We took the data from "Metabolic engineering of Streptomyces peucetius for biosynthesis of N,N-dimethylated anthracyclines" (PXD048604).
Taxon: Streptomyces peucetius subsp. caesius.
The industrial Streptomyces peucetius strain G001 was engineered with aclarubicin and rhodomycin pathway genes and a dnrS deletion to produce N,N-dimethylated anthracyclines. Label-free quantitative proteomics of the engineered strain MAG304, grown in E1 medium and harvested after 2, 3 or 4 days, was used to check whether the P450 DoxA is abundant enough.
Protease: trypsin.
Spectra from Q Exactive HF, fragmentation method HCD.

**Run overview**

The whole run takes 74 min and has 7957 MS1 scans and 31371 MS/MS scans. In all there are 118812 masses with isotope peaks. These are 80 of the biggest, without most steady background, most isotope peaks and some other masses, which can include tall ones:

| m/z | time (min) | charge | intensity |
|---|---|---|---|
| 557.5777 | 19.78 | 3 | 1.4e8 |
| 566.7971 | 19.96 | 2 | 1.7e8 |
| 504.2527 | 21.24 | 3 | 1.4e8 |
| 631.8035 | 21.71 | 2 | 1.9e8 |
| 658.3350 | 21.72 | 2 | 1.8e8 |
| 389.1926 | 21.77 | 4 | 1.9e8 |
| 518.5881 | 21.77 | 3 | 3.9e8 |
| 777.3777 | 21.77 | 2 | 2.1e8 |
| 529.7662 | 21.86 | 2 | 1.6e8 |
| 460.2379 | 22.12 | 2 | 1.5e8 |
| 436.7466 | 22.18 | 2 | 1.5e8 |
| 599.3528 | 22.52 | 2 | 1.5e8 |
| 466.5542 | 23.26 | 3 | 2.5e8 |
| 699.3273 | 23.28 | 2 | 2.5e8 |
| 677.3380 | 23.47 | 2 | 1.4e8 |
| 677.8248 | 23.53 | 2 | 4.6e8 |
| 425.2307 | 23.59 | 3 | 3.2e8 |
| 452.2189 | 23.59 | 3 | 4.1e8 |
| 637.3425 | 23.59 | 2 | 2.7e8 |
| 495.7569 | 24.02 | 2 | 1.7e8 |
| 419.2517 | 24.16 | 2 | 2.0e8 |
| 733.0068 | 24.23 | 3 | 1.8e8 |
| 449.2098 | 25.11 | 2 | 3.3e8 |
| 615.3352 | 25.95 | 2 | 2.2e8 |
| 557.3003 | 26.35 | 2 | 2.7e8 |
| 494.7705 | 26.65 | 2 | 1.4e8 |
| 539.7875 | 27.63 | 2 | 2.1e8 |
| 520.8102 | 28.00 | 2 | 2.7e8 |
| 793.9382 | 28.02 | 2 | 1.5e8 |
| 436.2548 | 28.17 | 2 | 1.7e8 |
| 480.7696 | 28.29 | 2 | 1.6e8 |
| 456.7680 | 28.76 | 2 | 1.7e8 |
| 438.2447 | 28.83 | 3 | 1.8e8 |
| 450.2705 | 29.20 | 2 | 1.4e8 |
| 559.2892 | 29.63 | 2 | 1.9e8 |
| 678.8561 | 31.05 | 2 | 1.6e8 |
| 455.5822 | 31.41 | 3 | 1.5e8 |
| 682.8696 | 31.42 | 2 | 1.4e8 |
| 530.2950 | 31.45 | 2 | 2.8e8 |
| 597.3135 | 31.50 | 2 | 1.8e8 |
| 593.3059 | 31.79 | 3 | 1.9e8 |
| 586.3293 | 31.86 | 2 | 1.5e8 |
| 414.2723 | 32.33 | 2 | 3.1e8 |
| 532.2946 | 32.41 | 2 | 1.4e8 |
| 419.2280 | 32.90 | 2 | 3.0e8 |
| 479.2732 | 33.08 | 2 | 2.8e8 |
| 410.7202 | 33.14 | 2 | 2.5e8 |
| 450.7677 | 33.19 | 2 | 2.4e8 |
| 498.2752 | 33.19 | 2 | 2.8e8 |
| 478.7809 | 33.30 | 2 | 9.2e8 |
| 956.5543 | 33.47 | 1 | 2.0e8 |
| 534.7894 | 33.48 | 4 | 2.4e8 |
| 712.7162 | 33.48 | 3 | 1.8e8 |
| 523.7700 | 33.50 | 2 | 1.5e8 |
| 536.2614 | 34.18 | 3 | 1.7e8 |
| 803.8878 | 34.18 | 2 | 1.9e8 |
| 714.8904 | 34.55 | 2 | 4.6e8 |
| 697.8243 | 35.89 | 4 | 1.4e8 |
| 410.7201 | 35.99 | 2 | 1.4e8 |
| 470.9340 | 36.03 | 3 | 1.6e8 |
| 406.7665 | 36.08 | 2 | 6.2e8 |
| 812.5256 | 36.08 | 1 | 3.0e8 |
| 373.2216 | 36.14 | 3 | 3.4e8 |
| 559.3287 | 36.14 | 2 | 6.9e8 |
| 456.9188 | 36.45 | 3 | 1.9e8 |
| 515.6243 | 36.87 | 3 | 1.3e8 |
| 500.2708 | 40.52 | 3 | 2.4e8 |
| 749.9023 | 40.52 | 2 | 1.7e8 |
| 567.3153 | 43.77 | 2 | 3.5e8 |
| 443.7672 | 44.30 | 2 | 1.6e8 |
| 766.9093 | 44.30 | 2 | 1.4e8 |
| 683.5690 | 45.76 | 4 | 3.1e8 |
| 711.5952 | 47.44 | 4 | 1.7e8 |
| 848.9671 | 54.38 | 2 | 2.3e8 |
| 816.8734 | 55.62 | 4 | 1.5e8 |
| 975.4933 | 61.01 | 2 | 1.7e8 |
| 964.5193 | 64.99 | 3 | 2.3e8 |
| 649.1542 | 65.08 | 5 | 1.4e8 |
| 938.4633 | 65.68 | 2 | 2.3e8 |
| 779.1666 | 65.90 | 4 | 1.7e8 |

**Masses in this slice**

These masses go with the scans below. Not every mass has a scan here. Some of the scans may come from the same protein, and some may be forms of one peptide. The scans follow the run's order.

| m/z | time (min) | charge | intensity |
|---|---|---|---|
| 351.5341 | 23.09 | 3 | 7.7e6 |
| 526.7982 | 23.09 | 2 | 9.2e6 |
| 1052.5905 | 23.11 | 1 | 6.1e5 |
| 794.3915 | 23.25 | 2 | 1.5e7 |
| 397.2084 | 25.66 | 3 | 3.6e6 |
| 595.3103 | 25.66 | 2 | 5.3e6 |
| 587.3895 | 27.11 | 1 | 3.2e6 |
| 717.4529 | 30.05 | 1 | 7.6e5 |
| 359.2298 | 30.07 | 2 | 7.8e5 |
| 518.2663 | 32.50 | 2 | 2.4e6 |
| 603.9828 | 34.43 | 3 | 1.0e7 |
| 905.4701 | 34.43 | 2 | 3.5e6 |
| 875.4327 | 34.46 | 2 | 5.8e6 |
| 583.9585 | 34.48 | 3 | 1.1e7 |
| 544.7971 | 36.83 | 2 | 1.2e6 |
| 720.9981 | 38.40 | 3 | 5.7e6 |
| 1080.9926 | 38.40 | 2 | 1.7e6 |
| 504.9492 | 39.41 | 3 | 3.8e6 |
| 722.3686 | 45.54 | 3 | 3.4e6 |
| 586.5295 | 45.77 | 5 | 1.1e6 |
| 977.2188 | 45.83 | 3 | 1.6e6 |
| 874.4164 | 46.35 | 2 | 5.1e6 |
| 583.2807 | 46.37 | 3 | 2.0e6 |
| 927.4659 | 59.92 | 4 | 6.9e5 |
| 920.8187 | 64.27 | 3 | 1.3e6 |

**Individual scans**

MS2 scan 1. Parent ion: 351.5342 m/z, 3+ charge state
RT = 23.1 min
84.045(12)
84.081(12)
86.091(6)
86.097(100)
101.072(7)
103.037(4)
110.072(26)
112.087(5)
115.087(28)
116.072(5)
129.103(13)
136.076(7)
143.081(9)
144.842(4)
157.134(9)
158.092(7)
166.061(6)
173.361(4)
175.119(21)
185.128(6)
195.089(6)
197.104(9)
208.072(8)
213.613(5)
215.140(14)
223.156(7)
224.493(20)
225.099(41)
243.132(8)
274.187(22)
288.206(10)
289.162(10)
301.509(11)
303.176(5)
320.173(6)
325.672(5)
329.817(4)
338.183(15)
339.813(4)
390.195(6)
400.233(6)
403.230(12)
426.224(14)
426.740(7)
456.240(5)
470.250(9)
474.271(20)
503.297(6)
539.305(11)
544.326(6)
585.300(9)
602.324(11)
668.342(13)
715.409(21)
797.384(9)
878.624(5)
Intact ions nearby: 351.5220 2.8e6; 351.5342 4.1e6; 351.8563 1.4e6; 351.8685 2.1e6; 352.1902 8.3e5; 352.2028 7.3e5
Matches: {"LSHLQAEVR": "99%"}
From: Peptide chain release factor 2 (prfB, A0ABY6I5Y6)
Peak labels: immonium E-H2O = 84.045, immonium L/I = 86.097, immonium Q = 101.072, immonium H = 110.072, immonium R-NH3 = 112.087, y1-NH3 = 158.092, y1 = 175.119, internal-SH-CO = 197.104, internal-SH = 225.099, y2 = 274.187, b3-H2O = 320.173, b3 = 338.183, y3 = 403.230, y7^2 = 426.740, y8^2 = 470.250, y4 = 474.271, y5-NH3 = 585.300, y5 = 602.324, y6 = 715.409

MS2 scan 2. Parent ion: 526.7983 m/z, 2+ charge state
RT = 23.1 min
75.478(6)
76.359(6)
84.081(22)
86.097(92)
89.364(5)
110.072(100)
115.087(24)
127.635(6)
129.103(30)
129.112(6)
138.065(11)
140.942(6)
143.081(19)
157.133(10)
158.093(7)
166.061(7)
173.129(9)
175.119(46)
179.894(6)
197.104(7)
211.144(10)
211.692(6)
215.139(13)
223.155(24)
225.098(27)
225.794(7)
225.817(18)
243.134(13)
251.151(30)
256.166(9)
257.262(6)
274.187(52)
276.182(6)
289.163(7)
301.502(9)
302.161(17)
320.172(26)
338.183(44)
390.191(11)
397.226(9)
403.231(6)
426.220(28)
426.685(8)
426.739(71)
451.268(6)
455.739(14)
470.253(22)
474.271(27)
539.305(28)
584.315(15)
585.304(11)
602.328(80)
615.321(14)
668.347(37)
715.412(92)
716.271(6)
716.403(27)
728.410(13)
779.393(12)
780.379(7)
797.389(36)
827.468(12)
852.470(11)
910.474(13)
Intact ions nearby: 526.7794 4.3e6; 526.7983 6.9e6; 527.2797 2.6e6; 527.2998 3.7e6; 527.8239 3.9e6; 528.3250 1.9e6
Same neutral mass as scan 1, at another charge and at about the same time. The peaks in common include scan 1's y1, y2, y3, y4, y5, y6, y7^2 and y8^2.
Matches: {"LSHLQAEVR": "99%"}
From: Peptide chain release factor 2 (prfB, A0ABY6I5Y6)
Peak labels: immonium L/I = 86.097, immonium H = 110.072, y1-NH3 = 158.093, a2 = 173.129, y1 = 175.119, internal-SH-CO = 197.104, internal-HL-CO = 223.155, internal-SH = 225.098, internal-HL = 251.151, y2 = 274.187, b3-H2O = 320.172, b3 = 338.183, y3 = 403.231, y7^2 = 426.739, b4 = 451.268, y8^2 = 470.253, y4 = 474.271, y5-H2O = 584.315, y5-NH3 = 585.304, y5 = 602.328, y6 = 715.412, y7 = 852.470

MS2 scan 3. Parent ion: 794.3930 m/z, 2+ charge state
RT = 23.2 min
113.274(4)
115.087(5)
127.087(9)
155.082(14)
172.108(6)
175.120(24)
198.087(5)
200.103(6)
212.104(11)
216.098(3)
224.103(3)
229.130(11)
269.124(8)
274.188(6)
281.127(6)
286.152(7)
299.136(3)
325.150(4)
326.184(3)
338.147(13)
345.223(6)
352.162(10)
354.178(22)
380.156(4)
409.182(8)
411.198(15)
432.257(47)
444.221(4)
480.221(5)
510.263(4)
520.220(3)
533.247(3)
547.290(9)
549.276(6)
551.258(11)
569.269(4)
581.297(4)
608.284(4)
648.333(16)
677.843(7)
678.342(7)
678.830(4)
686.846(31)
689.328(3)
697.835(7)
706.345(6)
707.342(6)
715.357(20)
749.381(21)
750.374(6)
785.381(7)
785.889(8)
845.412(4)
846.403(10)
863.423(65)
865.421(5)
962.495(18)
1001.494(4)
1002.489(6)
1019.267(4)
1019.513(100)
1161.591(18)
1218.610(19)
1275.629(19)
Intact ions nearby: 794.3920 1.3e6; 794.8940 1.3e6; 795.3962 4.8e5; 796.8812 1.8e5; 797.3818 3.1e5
Matches: none found

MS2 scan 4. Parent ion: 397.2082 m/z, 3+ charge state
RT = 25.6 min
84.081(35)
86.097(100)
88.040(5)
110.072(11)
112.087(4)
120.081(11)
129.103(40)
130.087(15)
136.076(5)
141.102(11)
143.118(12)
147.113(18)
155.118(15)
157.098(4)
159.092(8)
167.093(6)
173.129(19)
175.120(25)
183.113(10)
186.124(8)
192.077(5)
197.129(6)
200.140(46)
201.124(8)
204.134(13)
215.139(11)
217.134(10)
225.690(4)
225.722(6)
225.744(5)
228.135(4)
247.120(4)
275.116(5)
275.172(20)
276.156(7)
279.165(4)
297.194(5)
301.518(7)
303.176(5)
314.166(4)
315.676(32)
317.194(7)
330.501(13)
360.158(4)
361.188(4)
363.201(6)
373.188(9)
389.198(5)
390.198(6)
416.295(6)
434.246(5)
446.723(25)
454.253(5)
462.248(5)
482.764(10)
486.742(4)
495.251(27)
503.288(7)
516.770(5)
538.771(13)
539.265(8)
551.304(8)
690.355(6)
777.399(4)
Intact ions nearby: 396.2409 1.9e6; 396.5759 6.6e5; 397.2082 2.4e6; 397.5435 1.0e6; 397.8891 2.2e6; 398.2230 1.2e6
Matches: {"ISPFDNQGRR": "95%"}
From: Peptide chain release factor 2 (prfB, A0ABY6I5Y6)
Peak labels: immonium L/I = 86.097, immonium D = 88.040, immonium R-NH3 = 112.087, immonium F = 120.081, a2 = 173.129, y1 = 175.120, b2-H2O = 183.113, b2 = 201.124, y5^2 = 315.676, y8^3 = 330.501, internal-PFD = 360.158, y6^2 = 373.188, y7^2 = 446.723, y8-NH3^2 = 486.742, y8^2 = 495.251, y9^2 = 538.771

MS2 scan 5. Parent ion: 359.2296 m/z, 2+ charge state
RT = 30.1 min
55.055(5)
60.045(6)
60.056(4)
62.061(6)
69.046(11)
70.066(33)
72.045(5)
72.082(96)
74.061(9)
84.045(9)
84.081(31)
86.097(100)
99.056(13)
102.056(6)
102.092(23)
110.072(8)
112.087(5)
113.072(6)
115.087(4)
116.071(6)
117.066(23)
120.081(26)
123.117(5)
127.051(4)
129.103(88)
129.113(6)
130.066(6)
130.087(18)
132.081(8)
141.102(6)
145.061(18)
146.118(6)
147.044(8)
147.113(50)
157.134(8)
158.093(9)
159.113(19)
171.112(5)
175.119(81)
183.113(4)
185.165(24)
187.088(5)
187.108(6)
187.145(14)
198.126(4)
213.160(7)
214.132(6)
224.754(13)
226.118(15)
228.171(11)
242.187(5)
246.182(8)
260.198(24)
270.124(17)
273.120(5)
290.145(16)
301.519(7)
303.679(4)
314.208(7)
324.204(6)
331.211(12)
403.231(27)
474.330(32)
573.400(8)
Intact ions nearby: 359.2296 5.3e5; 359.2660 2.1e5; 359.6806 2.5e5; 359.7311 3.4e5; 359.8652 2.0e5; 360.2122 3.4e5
Matches: {"GSVITIK": "90%"}
Peak labels: immonium S = 60.045, immonium V = 72.082, immonium T = 74.061, immonium K-NH3 = 84.081, immonium L/I = 86.097, a2 = 117.066, b2-H2O = 127.051, y1-H2O = 129.103, y1-NH3 = 130.087, b2 = 145.061, y1 = 147.113, b3-H2O = 226.118, y2-H2O = 242.187, y2 = 260.198, internal-VIT = 314.208, y4 = 474.330, y5 = 573.400

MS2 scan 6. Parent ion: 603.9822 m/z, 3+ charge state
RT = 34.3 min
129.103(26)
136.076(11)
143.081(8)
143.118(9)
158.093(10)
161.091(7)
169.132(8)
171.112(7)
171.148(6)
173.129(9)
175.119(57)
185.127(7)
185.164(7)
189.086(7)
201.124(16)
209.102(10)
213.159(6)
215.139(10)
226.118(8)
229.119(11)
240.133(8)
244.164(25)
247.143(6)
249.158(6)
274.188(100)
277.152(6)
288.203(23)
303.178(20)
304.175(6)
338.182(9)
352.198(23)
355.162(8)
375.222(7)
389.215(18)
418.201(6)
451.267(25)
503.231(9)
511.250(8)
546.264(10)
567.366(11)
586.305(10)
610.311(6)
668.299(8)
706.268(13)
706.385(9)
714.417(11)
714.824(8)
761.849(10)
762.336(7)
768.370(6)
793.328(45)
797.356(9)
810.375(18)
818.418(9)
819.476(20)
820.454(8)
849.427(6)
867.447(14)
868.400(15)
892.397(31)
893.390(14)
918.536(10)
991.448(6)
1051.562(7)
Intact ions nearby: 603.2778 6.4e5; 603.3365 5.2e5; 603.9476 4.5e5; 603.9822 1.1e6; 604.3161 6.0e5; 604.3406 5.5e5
Matches: {"ITHVPTGIVVSC(+57.02)QNER": "50%", "LTHVPTGIVVSC(+57.02)QNER": "50%"}
From: Peptide chain release factor 2 (prfB, A0ABY6I5Y6)
Peak labels, assuming the first: y1-NH3 = 158.093, y1 = 175.119, b2 = 215.139, internal-THV = 338.182, b3 = 352.198, y3 = 418.201, b4 = 451.267, y4 = 546.264, b7 = 706.385, y6 = 793.328, b15^2 = 818.418, b8 = 819.476, y7 = 892.397, b9 = 918.536

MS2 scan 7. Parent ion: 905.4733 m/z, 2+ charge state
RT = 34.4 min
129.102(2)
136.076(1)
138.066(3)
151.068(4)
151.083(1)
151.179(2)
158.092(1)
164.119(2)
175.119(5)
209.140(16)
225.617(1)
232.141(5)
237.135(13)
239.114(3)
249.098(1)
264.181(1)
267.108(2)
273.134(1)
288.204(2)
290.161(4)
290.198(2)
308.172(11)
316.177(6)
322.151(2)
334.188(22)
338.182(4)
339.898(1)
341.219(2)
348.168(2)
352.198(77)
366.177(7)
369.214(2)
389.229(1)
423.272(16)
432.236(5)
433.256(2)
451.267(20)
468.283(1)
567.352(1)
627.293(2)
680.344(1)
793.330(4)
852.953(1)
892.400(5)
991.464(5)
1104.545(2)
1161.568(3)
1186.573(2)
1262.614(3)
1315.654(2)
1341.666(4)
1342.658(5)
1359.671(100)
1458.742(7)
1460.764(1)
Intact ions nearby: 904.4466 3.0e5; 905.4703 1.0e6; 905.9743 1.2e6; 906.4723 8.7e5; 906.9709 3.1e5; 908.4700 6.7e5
Matches: {"ITHVPTGIVVSC(+57.02)QNER": "50%", "LTHVPTGIVVSC(+57.02)QNER": "50%"}
From: Peptide chain release factor 2 (prfB, A0ABY6I5Y6)
Peak labels, assuming the first: y1-NH3 = 158.092, y1 = 175.119, internal-HV-CO = 209.140, internal-HV = 237.135, internal-TH = 239.114, b3-H2O = 334.188, internal-THV = 338.182, b3 = 352.198, internal-PTGI = 369.214, a4 = 423.272, b4-H2O = 433.256, b4 = 451.267, internal-PTGIV = 468.283, internal-PTGIVV = 567.352, y12^2 = 680.344, y6 = 793.330, y7 = 892.400, y8 = 991.464, y9 = 1104.545, y10 = 1161.568, y11 = 1262.614, y12-H2O = 1341.666, y12-NH3 = 1342.658, y12 = 1359.671, y13 = 1458.742

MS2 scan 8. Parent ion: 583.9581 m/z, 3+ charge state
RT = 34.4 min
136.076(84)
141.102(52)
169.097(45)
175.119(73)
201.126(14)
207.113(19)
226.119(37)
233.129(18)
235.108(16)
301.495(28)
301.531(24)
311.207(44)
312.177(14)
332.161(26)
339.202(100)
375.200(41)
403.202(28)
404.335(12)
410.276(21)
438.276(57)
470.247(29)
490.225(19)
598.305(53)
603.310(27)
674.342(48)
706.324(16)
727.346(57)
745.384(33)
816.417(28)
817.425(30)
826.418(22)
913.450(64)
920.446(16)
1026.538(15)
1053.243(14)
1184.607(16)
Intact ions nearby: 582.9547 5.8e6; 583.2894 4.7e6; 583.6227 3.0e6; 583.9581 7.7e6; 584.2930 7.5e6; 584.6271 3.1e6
Matches: {"APYAYGTLSVEQGTHR": "99%"}
From: Peptide chain release factor 2 (prfB, A0ABY6I5Y6)
Peak labels: immonium Y = 136.076, a2 = 141.102, b2 = 169.097, y1 = 175.119, y3^2 = 207.113, internal-YA = 235.108, y2 = 312.177, b3 = 332.161, b4 = 403.202, y4 = 470.247, y5 = 598.305, y12^2 = 674.342, b7-H2O = 706.324, y6 = 727.346, y7 = 826.418, y8 = 913.450, y9 = 1026.538, y11 = 1184.607

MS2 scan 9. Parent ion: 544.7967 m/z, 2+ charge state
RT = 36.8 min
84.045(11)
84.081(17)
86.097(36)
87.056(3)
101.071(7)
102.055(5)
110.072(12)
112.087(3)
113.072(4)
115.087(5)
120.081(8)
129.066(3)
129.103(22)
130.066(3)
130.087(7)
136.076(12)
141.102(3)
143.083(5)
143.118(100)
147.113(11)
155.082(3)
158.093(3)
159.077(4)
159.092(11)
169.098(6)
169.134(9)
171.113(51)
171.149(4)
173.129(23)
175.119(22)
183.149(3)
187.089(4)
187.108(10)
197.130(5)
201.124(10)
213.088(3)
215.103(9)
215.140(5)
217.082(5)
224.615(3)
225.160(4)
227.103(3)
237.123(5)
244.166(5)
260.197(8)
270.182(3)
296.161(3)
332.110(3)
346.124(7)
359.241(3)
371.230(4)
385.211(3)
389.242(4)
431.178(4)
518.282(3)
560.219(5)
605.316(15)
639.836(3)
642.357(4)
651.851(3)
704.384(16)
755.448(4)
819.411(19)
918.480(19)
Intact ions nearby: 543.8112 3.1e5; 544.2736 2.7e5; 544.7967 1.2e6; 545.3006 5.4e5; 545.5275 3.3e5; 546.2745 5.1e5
Matches: {"AVVDVSEELK": "99%"}
From: Peptide chain release factor 2 (prfB, A0ABY6I5Y6)
Peak labels: immonium E-H2O = 84.045, immonium K-NH3 = 84.081, immonium L/I = 86.097, immonium E = 102.055, y1-H2O = 129.103, y1-NH3 = 130.087, a2 = 143.118, y1 = 147.113, internal-VS-H2O = 169.098, b2 = 171.113, internal-VS = 187.108, internal-VD = 215.103, internal-SE = 217.082, y2 = 260.197, b3 = 270.182, internal-SEE = 346.124, y3-H2O = 371.230, b4 = 385.211, y3 = 389.242, internal-DVSE = 431.178, y4 = 518.282, y5 = 605.316, y6 = 704.384, y7 = 819.411, y8 = 918.480

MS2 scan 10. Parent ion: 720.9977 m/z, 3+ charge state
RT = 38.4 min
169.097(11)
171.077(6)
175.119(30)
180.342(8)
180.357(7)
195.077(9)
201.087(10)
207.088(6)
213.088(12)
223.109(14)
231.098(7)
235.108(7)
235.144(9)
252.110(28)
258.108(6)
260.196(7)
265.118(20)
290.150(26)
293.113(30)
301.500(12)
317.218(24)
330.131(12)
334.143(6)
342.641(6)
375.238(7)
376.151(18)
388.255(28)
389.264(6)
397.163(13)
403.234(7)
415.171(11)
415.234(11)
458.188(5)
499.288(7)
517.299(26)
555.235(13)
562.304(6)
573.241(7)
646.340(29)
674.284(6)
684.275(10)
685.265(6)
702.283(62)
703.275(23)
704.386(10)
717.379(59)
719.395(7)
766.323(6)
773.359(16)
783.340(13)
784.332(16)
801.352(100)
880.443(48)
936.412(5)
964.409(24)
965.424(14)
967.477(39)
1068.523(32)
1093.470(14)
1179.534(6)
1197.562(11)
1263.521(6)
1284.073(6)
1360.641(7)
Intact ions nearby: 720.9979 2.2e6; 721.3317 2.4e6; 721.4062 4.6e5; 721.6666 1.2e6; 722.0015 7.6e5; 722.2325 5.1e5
Matches: {"HNYGTEVYETSYAEEAGIK": "99%"}
From: Peptide chain release factor 2 (prfB, A0ABY6I5Y6)
Peak labels: internal-AE = 201.087, internal-TE-H2O = 213.088, internal-TE = 231.098, internal-YA = 235.108, b2 = 252.110, internal-EAG = 258.108, y2 = 260.196, internal-YE-CO = 265.118, internal-YE = 293.113, y3 = 317.218, internal-AEE = 330.131, b6-H2O^2 = 342.641, y4 = 388.255, b3-H2O = 397.163, b3 = 415.171, y5-H2O = 499.288, y5 = 517.299, b5-H2O = 555.235, b5 = 573.241, y6 = 646.340, a6 = 674.284, b6-H2O = 684.275, b6-NH3 = 685.265, b6 = 702.283, y7 = 717.379, a7 = 773.359, b7-H2O = 783.340, b7-NH3 = 784.332, b7 = 801.352, y8 = 880.443, b8 = 964.409, y9 = 967.477, y10 = 1068.523, b9 = 1093.470, y11 = 1197.562, b11-H2O = 1263.521, y12 = 1360.641

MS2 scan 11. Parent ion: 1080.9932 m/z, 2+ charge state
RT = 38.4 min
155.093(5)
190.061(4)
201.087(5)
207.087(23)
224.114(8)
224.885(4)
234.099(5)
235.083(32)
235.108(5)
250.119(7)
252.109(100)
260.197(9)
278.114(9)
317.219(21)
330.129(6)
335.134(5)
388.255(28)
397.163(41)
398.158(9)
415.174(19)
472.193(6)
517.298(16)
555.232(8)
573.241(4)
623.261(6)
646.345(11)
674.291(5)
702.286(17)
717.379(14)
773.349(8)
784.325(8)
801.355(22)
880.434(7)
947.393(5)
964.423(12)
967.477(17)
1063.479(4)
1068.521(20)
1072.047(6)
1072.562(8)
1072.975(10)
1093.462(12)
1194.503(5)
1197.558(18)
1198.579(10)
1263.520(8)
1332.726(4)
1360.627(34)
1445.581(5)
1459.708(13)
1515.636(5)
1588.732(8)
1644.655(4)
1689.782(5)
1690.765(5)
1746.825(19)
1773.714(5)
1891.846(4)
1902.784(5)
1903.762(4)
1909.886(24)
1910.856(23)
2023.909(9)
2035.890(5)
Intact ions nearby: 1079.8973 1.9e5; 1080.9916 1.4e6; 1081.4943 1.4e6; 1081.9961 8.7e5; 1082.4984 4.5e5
Same neutral mass as scan 10, at another charge and at about the same time. The peaks in common include that scan's y5, y6, y7, y8, y9, y10, y11 and y12.
Matches: {"HNYGTEVYETSYAEEAGIK": "99%"}
From: Peptide chain release factor 2 (prfB, A0ABY6I5Y6)
Peak labels: internal-AE = 201.087, a2 = 224.114, b2-H2O = 234.099, b2-NH3 = 235.083, internal-YA = 235.108, internal-NY-CO = 250.119, b2 = 252.109, y2 = 260.197, internal-NY = 278.114, y3 = 317.219, internal-AEE = 330.129, internal-NYG = 335.134, y4 = 388.255, b3-H2O = 397.163, b3 = 415.174, b4 = 472.193, y5 = 517.298, b5-H2O = 555.232, b5 = 573.241, y6 = 646.345, a6 = 674.291, b6 = 702.286, y7 = 717.379, b7-NH3 = 784.325, b7 = 801.355, y8 = 880.434, b8-NH3 = 947.393, b8 = 964.423, y9 = 967.477, y10 = 1068.521, b9 = 1093.462, b10 = 1194.503, y11 = 1197.558, b11-H2O = 1263.520, y12 = 1360.627, y13 = 1459.708, b13 = 1515.636, y14 = 1588.732, b14 = 1644.655, y15 = 1689.782, y16 = 1746.825, b15 = 1773.714, y17-H2O = 1891.846, y17 = 1909.886, y18 = 2023.909

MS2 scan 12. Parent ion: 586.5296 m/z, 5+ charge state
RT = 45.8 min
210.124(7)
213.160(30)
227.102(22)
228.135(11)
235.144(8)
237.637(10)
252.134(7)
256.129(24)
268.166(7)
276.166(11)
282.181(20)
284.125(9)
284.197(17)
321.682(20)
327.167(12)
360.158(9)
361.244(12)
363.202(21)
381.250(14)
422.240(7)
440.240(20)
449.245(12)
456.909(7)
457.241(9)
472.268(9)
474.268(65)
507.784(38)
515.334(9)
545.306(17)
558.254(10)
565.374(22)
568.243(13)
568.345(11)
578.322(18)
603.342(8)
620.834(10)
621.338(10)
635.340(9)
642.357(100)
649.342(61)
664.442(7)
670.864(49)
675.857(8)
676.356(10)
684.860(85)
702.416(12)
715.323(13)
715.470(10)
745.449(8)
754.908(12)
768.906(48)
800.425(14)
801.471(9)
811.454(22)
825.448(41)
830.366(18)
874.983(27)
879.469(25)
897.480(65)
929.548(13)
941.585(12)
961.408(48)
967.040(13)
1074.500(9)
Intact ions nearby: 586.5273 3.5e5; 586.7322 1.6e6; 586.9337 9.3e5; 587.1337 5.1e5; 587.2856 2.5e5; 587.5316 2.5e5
Matches: {"HRRPEPVAAPEGAPALVLAVPGTPAPTTR": "99%"}
Peak labels: internal-LV = 213.160, internal-PE = 227.102, y4^2 = 237.637, internal-PGT = 256.129, internal-PVA = 268.166, y2 = 276.166, internal-PAL = 282.181, internal-PEG = 284.125, internal-ALV = 284.197, y6^2 = 321.682, internal-GTPA = 327.167, y7-H2O^2 = 363.202, internal-PALV = 381.250, y9-H2O^2 = 440.240, y9^2 = 449.245, b13^3 = 456.909, y4-NH3 = 457.241, b8^2 = 472.268, y4 = 474.268, b9^2 = 507.784, y5 = 545.306, internal-PALVLA = 565.374, b11^2 = 620.834, b11^2 isotope = 621.338, y6 = 642.357, b12^2 = 649.342, b13-H2O^2 = 675.857, b13-H2O^2 isotope = 676.356, b13^2 = 684.860, b15^2 = 768.906, y8 = 800.425, b16^2 = 825.448, b17^2 = 874.983, y9-H2O = 879.469, y9 = 897.480, b19^2 = 967.040

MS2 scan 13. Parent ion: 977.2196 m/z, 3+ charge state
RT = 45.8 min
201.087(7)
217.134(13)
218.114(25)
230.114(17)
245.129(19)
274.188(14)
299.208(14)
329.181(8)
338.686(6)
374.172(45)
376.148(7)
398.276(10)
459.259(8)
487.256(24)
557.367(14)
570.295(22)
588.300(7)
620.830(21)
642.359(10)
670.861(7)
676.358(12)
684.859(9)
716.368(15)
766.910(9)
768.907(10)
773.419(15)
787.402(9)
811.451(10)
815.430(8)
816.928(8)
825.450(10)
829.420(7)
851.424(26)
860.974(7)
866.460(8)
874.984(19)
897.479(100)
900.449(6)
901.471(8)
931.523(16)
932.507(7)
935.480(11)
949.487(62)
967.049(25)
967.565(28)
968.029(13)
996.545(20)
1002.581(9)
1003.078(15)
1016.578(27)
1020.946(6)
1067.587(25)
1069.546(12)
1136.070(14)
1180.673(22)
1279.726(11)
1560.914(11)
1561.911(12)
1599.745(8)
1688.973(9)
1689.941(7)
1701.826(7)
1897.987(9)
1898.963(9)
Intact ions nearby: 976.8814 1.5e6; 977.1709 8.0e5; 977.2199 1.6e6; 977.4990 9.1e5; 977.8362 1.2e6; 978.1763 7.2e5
Matches: {"HRRPEPVAAPEGAPALVLAVPGTPAPTTR picked at isotope +1": "90%"}
Peak labels: b5^2 = 338.686, b11^2 = 620.830, y6 = 642.359, b13^2 = 684.859, b15^2 = 768.907, b6 = 773.419, b16-NH3^2 = 816.928, b16^2 = 825.450, b17^2 = 874.984, y9 = 897.479, b18^2 = 931.523, b19^2 = 967.049, y10 = 996.545, b20^2 = 1016.578, y11 = 1067.587, y12 = 1180.673, y16 = 1560.914, y16 isotope = 1561.911, y18 = 1688.973

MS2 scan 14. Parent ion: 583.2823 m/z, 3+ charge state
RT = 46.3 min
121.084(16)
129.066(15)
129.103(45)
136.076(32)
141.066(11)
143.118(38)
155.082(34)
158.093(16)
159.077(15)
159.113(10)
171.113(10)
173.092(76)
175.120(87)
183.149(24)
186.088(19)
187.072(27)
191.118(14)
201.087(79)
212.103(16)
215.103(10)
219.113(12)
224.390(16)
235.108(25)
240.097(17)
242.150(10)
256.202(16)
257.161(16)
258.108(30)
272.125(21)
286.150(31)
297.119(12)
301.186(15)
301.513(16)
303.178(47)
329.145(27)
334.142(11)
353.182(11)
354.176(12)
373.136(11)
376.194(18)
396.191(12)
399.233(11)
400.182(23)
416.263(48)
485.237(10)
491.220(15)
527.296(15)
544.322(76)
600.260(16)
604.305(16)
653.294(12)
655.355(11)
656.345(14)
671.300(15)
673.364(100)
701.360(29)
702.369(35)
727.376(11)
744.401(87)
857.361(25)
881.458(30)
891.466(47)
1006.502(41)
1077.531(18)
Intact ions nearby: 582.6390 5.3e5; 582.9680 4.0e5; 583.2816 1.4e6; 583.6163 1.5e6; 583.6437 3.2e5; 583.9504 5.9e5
Matches: {"AEAGGVDAADFAEQLQR": "99%"}
From: Peptide chain release factor 2 (prfB, A0ABY6I5Y6)
Peak labels: internal-AG = 129.066, y1-NH3 = 158.093, internal-DA-CO = 159.077, a2 = 173.092, y1 = 175.120, internal-AGG = 186.088, internal-DA = 187.072, internal-FA-CO = 191.118, b2 = 201.087, internal-VD = 215.103, internal-FA = 219.113, internal-EQ-H2O = 240.097, internal-QL = 242.150, internal-EQ = 258.108, b3 = 272.125, y2-NH3 = 286.150, y2 = 303.178, b4 = 329.145, internal-ADF = 334.142, internal-DAAD = 373.136, y3-NH3 = 399.233, y3 = 416.263, b6 = 485.237, y4-NH3 = 527.296, y4 = 544.322, b7 = 600.260, b8-H2O = 653.294, y5-H2O = 655.355, y5-NH3 = 656.345, b8 = 671.300, y5 = 673.364, y6-NH3 = 727.376, y6 = 744.401, b10 = 857.361, y7 = 891.466, y8 = 1006.502, y9 = 1077.531
Further peaks fit a co-eluting peptide: ATLTTTMGPGIPLDSNR (3+), giving y3 = 376.194, y4 = 491.220, y5 = 604.305, y6 = 701.360

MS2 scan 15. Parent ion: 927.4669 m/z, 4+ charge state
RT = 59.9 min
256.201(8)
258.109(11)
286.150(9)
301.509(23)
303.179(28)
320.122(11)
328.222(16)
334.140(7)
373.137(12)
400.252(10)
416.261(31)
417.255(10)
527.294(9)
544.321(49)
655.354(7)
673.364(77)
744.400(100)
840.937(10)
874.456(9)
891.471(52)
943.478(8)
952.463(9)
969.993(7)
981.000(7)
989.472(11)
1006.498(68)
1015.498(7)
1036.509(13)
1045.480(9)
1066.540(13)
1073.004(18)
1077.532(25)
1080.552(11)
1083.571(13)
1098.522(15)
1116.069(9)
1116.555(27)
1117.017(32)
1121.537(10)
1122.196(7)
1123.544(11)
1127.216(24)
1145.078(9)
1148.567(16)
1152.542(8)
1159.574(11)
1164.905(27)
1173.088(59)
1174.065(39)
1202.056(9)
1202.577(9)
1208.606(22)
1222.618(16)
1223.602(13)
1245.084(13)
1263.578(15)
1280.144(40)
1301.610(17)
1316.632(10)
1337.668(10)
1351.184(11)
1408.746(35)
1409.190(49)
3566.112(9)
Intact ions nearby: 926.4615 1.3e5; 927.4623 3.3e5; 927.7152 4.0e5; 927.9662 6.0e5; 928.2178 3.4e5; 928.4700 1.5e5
Against scan 14, the neutral mass is about 1959.01 Da heavier. Recurring here: that scan's y2, y3, y4, y5, y6, y7, y8 and y9.
Matches: {"TLLSGEYDEREALVNIRAEAGGVDAADFAEQLQR": "99%"}
From: Peptide chain release factor 2 (prfB, A0ABY6I5Y6)
Peak labels: internal-EQ = 258.109, y2-NH3 = 286.150, y2 = 303.179, b3 = 328.222, internal-ADF = 334.140, internal-DAAD = 373.137, y3 = 416.261, y4-NH3 = 527.294, y4 = 544.321, y5-H2O = 655.354, y5 = 673.364, y6 = 744.400, y7-NH3 = 874.456, y7 = 891.471, y26^3 = 943.478, y18^2 = 952.463, y8-NH3 = 989.472, y8 = 1006.498, y9 = 1077.532, b19^2 = 1080.552, b20^2 = 1116.069, y31^3 = 1127.216, y10 = 1148.567, y32^3 = 1164.905, b22^2 = 1173.088, b23^2 = 1222.618, y11 = 1263.578, b24^2 = 1280.144, b26^2 = 1351.184

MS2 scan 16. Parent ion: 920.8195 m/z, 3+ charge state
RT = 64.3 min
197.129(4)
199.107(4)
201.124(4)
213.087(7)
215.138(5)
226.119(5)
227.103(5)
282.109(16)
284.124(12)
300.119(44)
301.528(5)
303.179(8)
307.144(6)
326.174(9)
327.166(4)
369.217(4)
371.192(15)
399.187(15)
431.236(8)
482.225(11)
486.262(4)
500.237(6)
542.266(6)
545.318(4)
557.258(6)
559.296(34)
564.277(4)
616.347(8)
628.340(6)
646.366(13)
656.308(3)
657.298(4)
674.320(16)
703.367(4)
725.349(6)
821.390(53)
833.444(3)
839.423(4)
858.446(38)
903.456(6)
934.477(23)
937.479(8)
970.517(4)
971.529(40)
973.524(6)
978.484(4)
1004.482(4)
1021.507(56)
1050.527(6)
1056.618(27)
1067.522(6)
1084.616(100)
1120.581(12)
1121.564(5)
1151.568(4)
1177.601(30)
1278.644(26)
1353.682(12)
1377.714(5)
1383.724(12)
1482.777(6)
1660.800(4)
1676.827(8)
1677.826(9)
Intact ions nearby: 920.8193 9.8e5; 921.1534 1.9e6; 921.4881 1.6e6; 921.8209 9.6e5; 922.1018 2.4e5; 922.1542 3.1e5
Matches: {"RIQFTPDLLPSDVTGVSIFDQQQR": "99%"}
Peak labels: internal-TP = 199.107, internal-VT = 201.124, internal-PD = 213.087, internal-PSD-H2O = 282.109, internal-PSD = 300.119, y2 = 303.179, internal-PDL = 326.174, internal-PSDV = 399.187, y3 = 431.236, internal-PSDVT = 500.237, y4-NH3 = 542.266, b4 = 545.318, internal-PSDVTG = 557.258, y4 = 559.296, b5 = 646.366, y5-H2O = 656.308, y5-NH3 = 657.298, y5 = 674.320, y6 = 821.390, b7 = 858.446, y7 = 934.477, b18^2 = 970.517, b8 = 971.529, y8-NH3 = 1004.482, y8 = 1021.507, a9 = 1056.618, b9 = 1084.616, y9 = 1120.581, y10 = 1177.601, y11 = 1278.644, y12 = 1377.714, b12 = 1383.724, b13 = 1482.777, y15 = 1676.827, y15 isotope = 1677.826

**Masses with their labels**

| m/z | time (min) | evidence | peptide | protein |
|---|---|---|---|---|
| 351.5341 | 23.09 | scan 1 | LSHLQAEVR | prfB |
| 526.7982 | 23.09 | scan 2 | LSHLQAEVR | prfB |
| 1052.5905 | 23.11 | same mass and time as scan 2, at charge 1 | LSHLQAEVR | prfB |
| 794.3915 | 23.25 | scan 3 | not assigned | - |
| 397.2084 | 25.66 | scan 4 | ISPFDNQGRR | prfB |
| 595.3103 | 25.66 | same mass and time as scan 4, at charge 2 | ISPFDNQGRR | prfB |
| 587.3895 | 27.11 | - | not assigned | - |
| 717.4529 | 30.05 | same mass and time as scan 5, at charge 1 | GSVITIK | - |
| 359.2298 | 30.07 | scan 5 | GSVITIK | - |
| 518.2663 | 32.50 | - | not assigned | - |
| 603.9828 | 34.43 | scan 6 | ITHVPTGIVVSC(+57.02)QNER (I or L uncertain) | prfB |
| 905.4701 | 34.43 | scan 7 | ITHVPTGIVVSC(+57.02)QNER (I or L uncertain) | prfB |
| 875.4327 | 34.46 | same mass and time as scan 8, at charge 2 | APYAYGTLSVEQGTHR | prfB |
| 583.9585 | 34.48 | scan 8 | APYAYGTLSVEQGTHR | prfB |
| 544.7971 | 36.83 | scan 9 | AVVDVSEELK | prfB |
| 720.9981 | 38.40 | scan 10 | HNYGTEVYETSYAEEAGIK | prfB |
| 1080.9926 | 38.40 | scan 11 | HNYGTEVYETSYAEEAGIK | prfB |
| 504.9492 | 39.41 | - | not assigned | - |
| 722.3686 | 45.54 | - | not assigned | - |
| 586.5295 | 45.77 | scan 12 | HRRPEPVAAPEGAPALVLAVPGTPAPTTR | - |
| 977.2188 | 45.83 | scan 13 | HRRPEPVAAPEGAPALVLAVPGTPAPTTR picked at isotope +1 | - |
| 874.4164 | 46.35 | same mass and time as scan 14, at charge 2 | AEAGGVDAADFAEQLQR | prfB |
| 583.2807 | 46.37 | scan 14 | AEAGGVDAADFAEQLQR | prfB |
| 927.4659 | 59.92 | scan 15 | TLLSGEYDEREALVNIRAEAGGVDAADFAEQLQR | prfB |
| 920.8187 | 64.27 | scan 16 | RIQFTPDLLPSDVTGVSIFDQQQR | - |

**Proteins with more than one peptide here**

- Scans 1, 2, 4, 6, 7, 8, 9, 10, 11, 14 and 15: 8 peptides of Peptide chain release factor 2 (prfB, A0ABY6I5Y6). These scans cover residues 2-11, 59-67, 116-149, 158-176, 184-199, 203-212 and 262-277 of its 368 residues.